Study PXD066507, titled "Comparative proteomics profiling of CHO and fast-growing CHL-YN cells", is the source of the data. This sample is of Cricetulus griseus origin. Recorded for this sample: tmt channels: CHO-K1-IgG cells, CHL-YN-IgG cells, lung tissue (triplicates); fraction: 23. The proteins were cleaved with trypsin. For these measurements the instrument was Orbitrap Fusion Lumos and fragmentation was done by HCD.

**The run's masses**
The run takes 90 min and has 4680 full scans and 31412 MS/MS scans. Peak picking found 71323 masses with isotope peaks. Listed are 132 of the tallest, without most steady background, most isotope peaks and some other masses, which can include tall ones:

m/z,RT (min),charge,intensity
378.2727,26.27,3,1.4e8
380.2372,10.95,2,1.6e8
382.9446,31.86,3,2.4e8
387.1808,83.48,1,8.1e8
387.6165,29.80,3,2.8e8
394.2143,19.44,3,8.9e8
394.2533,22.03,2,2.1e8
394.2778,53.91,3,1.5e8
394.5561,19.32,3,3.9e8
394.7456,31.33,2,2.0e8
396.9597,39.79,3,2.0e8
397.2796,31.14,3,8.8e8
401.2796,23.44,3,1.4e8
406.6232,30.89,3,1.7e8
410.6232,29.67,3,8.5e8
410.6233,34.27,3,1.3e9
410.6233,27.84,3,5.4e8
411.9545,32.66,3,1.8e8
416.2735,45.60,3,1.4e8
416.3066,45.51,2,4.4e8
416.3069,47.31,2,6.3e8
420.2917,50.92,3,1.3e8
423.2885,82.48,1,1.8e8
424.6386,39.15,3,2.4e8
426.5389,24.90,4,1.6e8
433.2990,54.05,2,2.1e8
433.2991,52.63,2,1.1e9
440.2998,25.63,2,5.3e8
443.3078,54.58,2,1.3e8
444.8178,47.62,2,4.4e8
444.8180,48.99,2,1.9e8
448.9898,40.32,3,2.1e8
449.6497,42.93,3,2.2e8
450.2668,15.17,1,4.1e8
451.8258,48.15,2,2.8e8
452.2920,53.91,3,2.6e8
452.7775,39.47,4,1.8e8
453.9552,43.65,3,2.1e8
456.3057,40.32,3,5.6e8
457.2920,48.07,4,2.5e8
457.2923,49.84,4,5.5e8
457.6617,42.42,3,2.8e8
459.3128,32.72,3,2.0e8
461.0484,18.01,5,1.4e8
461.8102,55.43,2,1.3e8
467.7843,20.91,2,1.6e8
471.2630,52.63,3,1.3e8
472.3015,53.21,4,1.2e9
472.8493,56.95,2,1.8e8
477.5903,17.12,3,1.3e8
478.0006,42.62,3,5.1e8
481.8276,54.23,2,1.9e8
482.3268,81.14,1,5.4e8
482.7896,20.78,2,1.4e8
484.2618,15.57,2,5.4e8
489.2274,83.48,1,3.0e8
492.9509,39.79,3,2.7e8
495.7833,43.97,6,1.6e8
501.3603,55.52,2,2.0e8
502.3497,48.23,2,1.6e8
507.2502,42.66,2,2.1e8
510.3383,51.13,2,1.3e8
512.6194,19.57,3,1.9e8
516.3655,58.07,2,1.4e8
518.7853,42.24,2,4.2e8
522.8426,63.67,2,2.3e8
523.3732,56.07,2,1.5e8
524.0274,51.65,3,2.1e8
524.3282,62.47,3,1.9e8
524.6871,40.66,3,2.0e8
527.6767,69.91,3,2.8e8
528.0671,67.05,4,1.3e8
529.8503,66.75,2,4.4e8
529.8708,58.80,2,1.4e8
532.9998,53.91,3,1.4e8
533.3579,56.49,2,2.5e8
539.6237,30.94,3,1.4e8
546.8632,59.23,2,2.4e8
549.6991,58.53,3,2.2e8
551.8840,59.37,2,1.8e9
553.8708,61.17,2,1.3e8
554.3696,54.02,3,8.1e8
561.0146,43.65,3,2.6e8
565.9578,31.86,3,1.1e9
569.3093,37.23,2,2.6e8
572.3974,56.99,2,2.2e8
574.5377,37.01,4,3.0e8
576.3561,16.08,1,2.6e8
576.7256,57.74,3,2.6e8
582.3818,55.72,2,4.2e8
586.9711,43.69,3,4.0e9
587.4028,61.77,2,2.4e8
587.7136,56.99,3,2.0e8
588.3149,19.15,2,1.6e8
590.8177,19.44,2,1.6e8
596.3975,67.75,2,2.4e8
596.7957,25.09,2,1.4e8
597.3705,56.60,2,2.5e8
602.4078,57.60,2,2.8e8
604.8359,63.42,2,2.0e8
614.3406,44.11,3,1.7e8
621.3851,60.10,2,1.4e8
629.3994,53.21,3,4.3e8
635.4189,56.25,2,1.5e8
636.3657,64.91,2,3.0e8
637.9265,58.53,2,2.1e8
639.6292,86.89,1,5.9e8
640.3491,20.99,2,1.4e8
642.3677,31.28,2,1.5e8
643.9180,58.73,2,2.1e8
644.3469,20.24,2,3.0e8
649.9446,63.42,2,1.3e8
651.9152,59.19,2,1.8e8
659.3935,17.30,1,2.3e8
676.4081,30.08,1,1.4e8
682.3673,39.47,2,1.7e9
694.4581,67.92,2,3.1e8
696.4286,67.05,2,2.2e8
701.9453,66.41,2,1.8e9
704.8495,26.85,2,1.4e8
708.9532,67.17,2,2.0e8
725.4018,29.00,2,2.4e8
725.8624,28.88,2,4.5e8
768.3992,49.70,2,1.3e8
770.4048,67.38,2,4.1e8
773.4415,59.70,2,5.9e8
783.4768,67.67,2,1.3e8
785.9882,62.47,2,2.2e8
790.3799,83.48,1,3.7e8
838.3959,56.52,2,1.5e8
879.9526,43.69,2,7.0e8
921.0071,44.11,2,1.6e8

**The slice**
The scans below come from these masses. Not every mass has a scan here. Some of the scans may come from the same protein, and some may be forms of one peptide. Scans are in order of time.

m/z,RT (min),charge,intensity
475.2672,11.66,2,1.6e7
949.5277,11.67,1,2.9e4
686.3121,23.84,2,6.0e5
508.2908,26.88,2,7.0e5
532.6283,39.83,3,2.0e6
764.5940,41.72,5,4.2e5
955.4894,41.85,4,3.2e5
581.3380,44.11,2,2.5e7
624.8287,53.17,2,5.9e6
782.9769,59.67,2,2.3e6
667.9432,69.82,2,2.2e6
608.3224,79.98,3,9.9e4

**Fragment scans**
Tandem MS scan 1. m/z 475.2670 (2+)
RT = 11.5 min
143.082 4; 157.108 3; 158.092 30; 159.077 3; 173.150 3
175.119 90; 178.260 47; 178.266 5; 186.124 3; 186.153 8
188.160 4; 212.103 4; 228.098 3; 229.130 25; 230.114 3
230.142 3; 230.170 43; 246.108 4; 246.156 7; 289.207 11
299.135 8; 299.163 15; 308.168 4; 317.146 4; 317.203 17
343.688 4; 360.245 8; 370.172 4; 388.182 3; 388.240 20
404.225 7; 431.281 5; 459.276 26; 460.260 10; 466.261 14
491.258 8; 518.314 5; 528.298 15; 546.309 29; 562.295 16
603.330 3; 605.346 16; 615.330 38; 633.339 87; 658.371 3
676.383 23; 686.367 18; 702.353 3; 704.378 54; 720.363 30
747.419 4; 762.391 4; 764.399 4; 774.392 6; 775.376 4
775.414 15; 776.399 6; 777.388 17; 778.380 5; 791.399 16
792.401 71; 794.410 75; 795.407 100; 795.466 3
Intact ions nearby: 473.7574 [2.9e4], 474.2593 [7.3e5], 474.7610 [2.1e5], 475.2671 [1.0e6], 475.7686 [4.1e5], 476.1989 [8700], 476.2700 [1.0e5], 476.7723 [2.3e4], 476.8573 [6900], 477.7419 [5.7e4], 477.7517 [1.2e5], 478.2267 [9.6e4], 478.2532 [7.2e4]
ID: [+229.1629]-SAASSAAR
Assignment confidence: very high
Alternative assignments: none found
Peak annotations: 143.082 int AA, 157.108 y1-H2O, 158.092 y1-NH3, 159.077 int AS, 175.119 y1, 212.103 int AAS-H2O, 228.098 int ASS-H2O, 229.130 y2-NH3, 230.114 int AAS, 230.170 cleaved tag, 246.108 int ASS, 246.156 y2, 289.207 a1, 317.146 int AASS, 317.203 b1, 360.245 a2, 388.240 b2, 404.225 y4, 431.281 a3, 459.276 b3, 466.261 precursor-H2O++, 491.258 y5, 518.314 a4, 528.298 b4-H2O, 546.309 b4, 562.295 y6, 605.346 a5, 615.330 b5-H2O, 633.339 b5, 676.383 a6, 686.367 b6-H2O, 704.378 b6, 747.419 a7, 775.414 b7

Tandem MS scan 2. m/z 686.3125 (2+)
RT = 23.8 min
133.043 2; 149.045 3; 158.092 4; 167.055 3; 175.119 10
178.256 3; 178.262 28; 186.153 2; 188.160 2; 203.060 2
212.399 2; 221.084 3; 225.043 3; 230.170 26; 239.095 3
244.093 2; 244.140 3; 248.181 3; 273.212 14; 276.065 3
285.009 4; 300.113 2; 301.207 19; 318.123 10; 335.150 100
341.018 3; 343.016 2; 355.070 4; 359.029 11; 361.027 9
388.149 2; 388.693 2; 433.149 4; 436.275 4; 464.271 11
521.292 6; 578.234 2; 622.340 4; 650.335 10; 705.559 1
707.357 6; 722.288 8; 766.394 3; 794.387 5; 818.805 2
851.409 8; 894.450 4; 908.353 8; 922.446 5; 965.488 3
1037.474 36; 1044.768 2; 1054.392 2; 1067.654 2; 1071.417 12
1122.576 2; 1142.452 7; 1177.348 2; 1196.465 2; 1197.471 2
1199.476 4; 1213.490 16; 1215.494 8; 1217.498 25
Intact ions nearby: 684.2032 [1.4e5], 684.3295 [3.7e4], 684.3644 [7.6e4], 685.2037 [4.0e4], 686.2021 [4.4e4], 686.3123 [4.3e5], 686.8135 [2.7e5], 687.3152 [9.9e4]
ID: [+229.1629]-AYGEGSGADC[+57.0215]R
Assignment confidence: very high
Alternative assignments: none found
Peak annotations: 133.043 imm(C(cam)), 158.092 y1-NH3, 175.119 y1, 230.170 cleaved tag, 244.093 int GEG, 273.212 a1, 276.065 int DC[+57.0215], 301.207 b1, 318.123 y2-NH3, 335.150 y2, 433.149 y3-NH3, 436.275 a2, 464.271 b2, 521.292 b3, 578.234 y5, 622.340 a4, 650.335 b4, 707.357 b5, 722.288 y7, 766.394 a6, 794.387 b6, 851.409 b7, 894.450 a8, 908.353 y9, 922.446 b8, 1037.474 b9, 1054.392 y10-NH3, 1071.417 y10

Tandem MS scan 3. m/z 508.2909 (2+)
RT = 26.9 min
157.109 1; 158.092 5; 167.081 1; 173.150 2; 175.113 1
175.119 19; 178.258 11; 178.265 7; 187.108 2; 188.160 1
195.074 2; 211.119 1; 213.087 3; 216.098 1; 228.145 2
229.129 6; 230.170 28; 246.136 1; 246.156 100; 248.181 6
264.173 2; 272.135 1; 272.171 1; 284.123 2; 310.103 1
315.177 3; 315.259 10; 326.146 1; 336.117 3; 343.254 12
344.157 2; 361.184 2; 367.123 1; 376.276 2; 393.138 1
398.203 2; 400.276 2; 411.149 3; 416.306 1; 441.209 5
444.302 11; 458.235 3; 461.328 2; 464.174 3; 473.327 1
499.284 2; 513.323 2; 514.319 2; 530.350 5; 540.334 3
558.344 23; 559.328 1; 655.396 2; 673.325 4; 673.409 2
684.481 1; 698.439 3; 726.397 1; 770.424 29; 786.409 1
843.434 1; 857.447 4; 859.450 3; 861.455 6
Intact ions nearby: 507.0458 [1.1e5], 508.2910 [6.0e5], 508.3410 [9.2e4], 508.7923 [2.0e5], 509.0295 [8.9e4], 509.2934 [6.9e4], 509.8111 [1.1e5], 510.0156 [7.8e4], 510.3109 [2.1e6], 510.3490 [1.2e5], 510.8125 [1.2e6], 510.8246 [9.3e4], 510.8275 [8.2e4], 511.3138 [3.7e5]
ID: no confident match

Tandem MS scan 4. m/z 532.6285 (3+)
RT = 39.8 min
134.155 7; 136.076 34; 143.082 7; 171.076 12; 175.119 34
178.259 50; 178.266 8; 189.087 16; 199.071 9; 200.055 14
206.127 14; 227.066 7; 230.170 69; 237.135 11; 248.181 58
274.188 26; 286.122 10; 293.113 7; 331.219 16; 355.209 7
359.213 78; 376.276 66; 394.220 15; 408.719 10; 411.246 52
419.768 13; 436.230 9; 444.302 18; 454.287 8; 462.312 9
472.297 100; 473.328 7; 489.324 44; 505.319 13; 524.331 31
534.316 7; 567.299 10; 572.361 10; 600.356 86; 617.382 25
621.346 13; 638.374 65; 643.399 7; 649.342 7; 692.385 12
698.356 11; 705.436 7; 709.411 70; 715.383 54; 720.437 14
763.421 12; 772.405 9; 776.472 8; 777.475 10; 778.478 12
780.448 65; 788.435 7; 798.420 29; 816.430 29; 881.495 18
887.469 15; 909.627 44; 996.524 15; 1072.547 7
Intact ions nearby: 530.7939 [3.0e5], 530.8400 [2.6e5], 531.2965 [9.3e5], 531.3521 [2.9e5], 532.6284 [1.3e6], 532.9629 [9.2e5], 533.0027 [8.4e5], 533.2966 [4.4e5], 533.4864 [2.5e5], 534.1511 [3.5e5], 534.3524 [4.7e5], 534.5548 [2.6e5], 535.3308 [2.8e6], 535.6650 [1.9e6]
ID: [+229.1629]-ELQN[+0.9840]TAANLHVR
Assignment confidence: very high
Alternative assignments: none found
Peak annotations: 143.082 int AA, 175.119 y1, 206.127 y3++, 230.170 cleaved tag, 237.135 int HV, 274.188 y2, 331.219 a1, 355.209 y6++, 359.213 b1, 394.220 y3-NH3, 411.246 y3, 436.230 int ANLH, 444.302 a2, 454.287 b2-H2O, 472.297 b2, 524.331 y4, 572.361 a3, 600.356 b3, 621.346 y5-NH3, 638.374 y5, 692.385 y6-NH3, 698.356 b4-NH3, 709.411 y6, 715.383 b4, 763.421 y7-NH3, 780.448 y7, 788.435 a5, 798.420 b5-H2O, 816.430 b5, 881.495 y8, 887.469 b6, 996.524 y9, 1072.547 b8

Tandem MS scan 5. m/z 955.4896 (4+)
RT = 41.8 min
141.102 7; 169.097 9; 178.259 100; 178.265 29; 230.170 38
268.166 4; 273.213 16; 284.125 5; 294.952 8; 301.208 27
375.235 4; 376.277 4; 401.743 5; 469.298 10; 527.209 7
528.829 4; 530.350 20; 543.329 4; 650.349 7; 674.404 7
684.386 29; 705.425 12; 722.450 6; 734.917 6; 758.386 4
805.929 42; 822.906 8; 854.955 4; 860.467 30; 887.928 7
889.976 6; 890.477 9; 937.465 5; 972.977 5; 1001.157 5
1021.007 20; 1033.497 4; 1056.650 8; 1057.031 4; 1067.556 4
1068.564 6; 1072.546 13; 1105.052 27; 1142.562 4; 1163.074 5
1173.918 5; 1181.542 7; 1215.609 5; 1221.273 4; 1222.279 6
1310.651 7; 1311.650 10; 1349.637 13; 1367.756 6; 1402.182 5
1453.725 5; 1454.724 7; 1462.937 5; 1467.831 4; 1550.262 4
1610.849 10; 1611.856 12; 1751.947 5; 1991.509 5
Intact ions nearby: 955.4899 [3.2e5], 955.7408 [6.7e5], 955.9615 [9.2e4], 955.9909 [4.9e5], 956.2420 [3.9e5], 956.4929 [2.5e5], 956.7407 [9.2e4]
ID: [+229.1629]-APAPRPPPAPADGADPAPAVEESEARPDGEGSPGK[+229.1629]
Assignment confidence: high
Alternative assignments: none found
Peak annotations: 141.102 int PA-CO, 169.097 int PA, 230.170 cleaved tag, 268.166 int PAV, 273.213 a1, 284.125 int PAD, 301.208 b1, 376.277 y1, 401.743 b6-NH3++, 469.298 b3, 527.209 int PADGAD, 530.350 y3, 650.349 y11++, 674.404 y5, 684.386 b12++, 705.425 b5-NH3, 722.450 b5, 758.386 y13++, 805.929 b15++, 822.906 y14++, 860.467 y7, 889.976 b17++, 890.477 b17++ iso1, 1021.007 y18++, 1072.546 y9, 1105.052 y20++, 1367.756 b12, 1610.849 b15, 1611.856 b15 iso1

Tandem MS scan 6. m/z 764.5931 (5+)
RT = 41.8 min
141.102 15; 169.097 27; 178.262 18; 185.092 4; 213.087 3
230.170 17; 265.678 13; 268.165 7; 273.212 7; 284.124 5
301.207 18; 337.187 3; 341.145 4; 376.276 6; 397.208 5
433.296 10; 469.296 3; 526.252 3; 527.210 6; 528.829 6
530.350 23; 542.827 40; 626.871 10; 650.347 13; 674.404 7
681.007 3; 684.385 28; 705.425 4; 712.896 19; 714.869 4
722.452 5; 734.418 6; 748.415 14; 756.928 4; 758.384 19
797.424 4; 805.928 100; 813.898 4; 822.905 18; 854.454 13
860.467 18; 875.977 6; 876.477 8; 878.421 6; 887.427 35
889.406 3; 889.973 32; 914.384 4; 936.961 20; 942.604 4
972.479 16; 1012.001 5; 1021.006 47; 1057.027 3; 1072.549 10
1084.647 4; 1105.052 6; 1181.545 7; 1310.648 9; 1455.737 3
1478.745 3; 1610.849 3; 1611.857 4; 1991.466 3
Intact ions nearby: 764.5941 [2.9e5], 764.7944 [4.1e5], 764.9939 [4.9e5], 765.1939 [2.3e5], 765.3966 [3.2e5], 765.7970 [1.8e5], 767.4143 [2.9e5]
Same neutral mass as scan 5, in a different charge state and at about the same time. Shared peaks include that scan's y5, y7, y9, y11++, y13++, y14++, y18++ and y20++.
ID: [+229.1629]-APAPRPPPAPADGADPAPAVEESEARPDGEGSPGK[+229.1629]
Assignment confidence: very high
Alternative assignments: none found
Peak annotations: 141.102 int PA-CO, 169.097 int PA, 185.092 int SP, 213.087 int DP, 230.170 cleaved tag, 265.678 y3++, 268.165 int PAV, 273.212 a1, 284.124 int PAD, 301.207 b1, 337.187 int PAPA, 341.145 int PADG, 376.276 y1, 397.208 int PAVE, 433.296 y2, 469.296 b3, 526.252 int PAVEE, 527.210 int PADGAD, 530.350 y3, 542.827 b9++, 626.871 b11++, 650.347 y11++, 674.404 y5, 681.007 y18+++, 684.385 b12++, 705.425 b5-NH3, 712.896 b13++, 714.869 y12++, 722.452 b5, 748.415 b14++, 758.384 y13++, 805.928 b15++, 813.898 y14-H2O++, 822.905 y14++, 854.454 b16++, 860.467 y7, 878.421 y15-H2O++, 887.427 y15++, 889.973 b17++, 936.961 y16++, 972.479 y17++, 1012.001 y18-H2O++, 1021.006 y18++, 1072.549 y9, 1084.647 b9, 1105.052 y20++, 1610.849 b15, 1611.857 b15 iso1

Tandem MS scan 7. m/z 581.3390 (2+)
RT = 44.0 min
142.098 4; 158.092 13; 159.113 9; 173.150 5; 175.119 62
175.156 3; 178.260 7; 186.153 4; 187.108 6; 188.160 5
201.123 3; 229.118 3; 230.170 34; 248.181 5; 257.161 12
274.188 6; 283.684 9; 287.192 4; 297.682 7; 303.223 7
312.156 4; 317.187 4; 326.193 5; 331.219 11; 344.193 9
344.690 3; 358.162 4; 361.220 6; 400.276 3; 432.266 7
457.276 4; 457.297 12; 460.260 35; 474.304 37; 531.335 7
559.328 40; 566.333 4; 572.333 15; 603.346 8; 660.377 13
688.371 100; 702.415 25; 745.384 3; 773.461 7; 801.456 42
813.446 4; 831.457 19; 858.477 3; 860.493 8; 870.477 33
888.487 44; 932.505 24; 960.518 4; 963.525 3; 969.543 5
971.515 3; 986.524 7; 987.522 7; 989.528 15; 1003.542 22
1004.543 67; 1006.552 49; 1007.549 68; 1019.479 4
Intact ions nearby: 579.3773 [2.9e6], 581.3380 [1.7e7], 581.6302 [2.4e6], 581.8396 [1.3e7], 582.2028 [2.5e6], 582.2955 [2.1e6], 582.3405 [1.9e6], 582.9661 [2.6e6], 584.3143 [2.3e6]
ID: [+229.1629]-TEVELSVR
Assignment confidence: very high
Alternative assignments: none found
Peak annotations: 158.092 y1-NH3, 159.113 int SV-CO, 175.119 y1, 187.108 int SV, 201.123 int LS, 229.118 int EV, 230.170 cleaved tag, 257.161 y2-NH3, 274.188 y2, 303.223 a1, 331.219 b1, 344.193 y3-NH3, 358.162 int EVE, 361.220 y3, 432.266 a2, 457.276 y4-NH3, 460.260 b2, 474.304 y4, 531.335 a3, 559.328 b3, 572.333 precursor-H2O++, 603.346 y5, 660.377 a4, 688.371 b4, 702.415 y6, 773.461 a5, 801.456 b5, 813.446 y7-H2O, 831.457 y7, 860.493 a6, 870.477 b6-H2O, 888.487 b6, 969.543 b7-H2O

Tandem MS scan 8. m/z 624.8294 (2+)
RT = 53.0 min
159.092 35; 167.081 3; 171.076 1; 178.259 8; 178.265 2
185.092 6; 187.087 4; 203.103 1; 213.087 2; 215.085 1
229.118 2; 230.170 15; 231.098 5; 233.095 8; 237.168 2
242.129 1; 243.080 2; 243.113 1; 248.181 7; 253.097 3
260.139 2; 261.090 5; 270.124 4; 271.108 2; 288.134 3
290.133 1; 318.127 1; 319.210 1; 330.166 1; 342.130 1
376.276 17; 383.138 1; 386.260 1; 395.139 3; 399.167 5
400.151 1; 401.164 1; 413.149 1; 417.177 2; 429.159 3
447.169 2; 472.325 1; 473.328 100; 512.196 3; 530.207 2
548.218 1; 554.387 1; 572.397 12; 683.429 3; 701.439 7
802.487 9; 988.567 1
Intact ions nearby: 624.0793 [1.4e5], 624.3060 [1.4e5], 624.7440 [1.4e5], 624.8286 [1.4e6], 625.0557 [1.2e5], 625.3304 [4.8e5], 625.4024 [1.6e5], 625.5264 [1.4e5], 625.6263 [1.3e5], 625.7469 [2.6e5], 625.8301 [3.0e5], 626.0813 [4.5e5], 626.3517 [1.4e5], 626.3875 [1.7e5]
ID: EMWTEVPK[+229.1629]
Assignment confidence: very high
Alternative assignments: none found
Peak annotations: 159.092 imm(W), 203.103 int TE-CO, 213.087 int TE-H2O, 229.118 int EV, 230.170 cleaved tag, 231.098 int TE, 233.095 a2, 243.080 b2-H2O, 260.139 int WT-CO, 261.090 b2, 270.124 int WT-H2O, 288.134 int WT, 290.133 int MW-CO, 318.127 int MW, 330.166 int TEV, 376.276 y1, 399.167 int WTE-H2O, 417.177 int WTE, 429.159 b3-H2O, 447.169 b3, 473.328 y2, 530.207 b4-H2O, 548.218 b4, 554.387 y3-H2O, 572.397 y3, 683.429 y4-H2O, 701.439 y4, 802.487 y5, 988.567 y6

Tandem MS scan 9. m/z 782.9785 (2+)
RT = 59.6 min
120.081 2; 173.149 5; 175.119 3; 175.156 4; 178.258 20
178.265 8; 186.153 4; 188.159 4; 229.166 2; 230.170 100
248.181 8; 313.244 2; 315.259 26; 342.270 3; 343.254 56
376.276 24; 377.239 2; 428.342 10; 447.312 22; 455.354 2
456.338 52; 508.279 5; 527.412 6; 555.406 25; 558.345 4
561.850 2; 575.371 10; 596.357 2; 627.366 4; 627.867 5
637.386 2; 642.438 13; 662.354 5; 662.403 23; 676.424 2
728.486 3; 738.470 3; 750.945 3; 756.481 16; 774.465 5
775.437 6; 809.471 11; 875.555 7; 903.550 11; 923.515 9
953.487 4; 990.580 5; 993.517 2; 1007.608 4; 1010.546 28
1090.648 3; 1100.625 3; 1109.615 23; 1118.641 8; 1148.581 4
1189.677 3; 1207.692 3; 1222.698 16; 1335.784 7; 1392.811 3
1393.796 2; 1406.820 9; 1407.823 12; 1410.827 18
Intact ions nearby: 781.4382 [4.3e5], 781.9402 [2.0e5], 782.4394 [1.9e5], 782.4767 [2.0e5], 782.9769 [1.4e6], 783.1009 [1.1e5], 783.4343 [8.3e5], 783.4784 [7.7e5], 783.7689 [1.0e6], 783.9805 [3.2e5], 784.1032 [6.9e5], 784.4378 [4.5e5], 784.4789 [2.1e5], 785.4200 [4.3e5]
ID: [+229.1629]-LIVSNFSQAK[+229.1629]
Assignment confidence: very high
Alternative assignments: none found
Peak annotations: 120.081 imm(F), 230.170 cleaved tag, 315.259 a1, 343.254 b1, 376.276 y1, 428.342 a2, 447.312 y2, 456.338 b2, 527.412 a3, 555.406 b3, 558.345 y3-NH3, 575.371 y3, 642.438 b4, 662.403 y4, 728.486 a5, 738.470 b5-H2O, 756.481 b5, 774.465 precursor-NH3++, 809.471 y5, 875.555 a6, 903.550 b6, 923.515 y6, 990.580 b7, 993.517 y7-NH3, 1010.546 y7, 1090.648 a8, 1100.625 b8-H2O, 1109.615 y8, 1118.641 b8, 1189.677 b9, 1222.698 y9

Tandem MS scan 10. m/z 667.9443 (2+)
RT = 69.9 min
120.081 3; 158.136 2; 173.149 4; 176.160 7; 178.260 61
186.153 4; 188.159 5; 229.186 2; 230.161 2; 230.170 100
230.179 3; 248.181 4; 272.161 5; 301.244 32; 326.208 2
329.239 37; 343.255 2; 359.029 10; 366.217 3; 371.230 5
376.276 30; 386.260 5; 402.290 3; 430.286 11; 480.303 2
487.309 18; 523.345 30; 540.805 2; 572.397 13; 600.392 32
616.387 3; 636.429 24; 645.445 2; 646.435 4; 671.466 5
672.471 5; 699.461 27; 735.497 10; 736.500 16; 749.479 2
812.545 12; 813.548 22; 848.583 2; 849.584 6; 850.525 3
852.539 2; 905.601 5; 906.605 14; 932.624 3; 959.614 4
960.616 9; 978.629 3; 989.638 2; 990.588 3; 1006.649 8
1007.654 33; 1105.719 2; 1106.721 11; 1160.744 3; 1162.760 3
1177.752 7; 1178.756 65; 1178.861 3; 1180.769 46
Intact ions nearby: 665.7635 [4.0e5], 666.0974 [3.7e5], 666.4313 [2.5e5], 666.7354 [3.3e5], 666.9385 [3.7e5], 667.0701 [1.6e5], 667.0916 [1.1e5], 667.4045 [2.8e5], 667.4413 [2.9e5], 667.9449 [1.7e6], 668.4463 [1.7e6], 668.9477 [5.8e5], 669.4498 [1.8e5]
ID: [+229.1629]-VTGLVLFK[+229.1629]
Assignment confidence: very high
Alternative assignments: none found
Peak annotations: 120.081 imm(F), 230.170 cleaved tag, 272.161 int TGL, 301.244 a1, 329.239 b1, 371.230 int TGLV, 376.276 y1, 402.290 a2, 430.286 b2, 487.309 b3, 523.345 y2, 572.397 a4, 600.392 b4, 636.429 y3, 671.466 a5, 699.461 b5, 735.497 y4, 812.545 b6, 848.583 y5, 905.601 y6, 959.614 b7, 1006.649 y7

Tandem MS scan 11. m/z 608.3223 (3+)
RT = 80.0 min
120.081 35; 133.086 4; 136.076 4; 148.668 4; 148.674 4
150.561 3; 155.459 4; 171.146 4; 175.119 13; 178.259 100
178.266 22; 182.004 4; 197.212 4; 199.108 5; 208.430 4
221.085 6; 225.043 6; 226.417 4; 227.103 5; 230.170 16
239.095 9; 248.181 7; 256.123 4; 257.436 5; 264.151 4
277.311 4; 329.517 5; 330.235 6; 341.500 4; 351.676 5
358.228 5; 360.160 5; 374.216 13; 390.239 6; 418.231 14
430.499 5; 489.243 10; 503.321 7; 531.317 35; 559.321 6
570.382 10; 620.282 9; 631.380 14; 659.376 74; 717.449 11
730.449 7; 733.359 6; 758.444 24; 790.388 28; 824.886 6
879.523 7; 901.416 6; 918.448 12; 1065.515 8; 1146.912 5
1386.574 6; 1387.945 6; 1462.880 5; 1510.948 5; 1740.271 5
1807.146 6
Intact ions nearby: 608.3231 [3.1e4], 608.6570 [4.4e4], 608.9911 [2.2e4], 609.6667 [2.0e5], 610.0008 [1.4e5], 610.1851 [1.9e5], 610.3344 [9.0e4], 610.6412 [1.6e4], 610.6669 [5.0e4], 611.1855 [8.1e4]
ID: [+229.1629]-GMLQVFQGLMDAQR
Assignment confidence: very high
Alternative assignments: none found
Peak annotations: 120.081 imm(F), 175.119 y1, 230.170 cleaved tag, 360.160 int LMD, 374.216 y3, 390.239 a2, 418.231 b2, 489.243 y4, 503.321 a3, 531.317 b3, 620.282 y5, 631.380 a4, 659.376 b4, 730.449 a5, 733.359 y6, 758.444 b5, 790.388 y7, 901.416 y8-NH3, 918.448 y8, 1065.515 y9

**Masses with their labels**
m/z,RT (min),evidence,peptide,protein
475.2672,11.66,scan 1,[+229.1629]-SAASSAAR,Scamp2
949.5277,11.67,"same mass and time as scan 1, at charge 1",[+229.1629]-SAASSAAR,Scamp2
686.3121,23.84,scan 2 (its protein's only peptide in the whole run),[+229.1629]-AYGEGSGADC[+57.0215]R,Mrnip (rests on one peptide)
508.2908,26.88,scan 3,unknown,-
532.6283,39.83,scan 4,[+229.1629]-ELQN[+0.9840]TAANLHVR,Scamp2
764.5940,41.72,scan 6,[+229.1629]-APAPRPPPAPADGADPAPAVEESEARPDGEGSPGK[+229.1629],Bcr
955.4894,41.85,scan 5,[+229.1629]-APAPRPPPAPADGADPAPAVEESEARPDGEGSPGK[+229.1629],Bcr
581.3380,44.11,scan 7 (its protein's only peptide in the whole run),[+229.1629]-TEVELSVR,Aldh16a1 (rests on one peptide)
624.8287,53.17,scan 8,EMWTEVPK[+229.1629],Snrpd2
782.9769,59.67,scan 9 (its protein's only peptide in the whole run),[+229.1629]-LIVSNFSQAK[+229.1629],Peak1 (rests on one peptide)
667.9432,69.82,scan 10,[+229.1629]-VTGLVLFK[+229.1629],Sod3
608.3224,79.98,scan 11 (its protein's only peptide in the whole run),[+229.1629]-GMLQVFQGLMDAQR,Tripartite motif-containing protein 30 (A0A061IEZ4) (rests on one peptide)

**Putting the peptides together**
- Scans 1 and 4: 2 peptides of Secretory carrier-associated membrane protein (Scamp2, A0A061I9E0). These scans cover residues 105-116 and 316-323 of its 329 residues.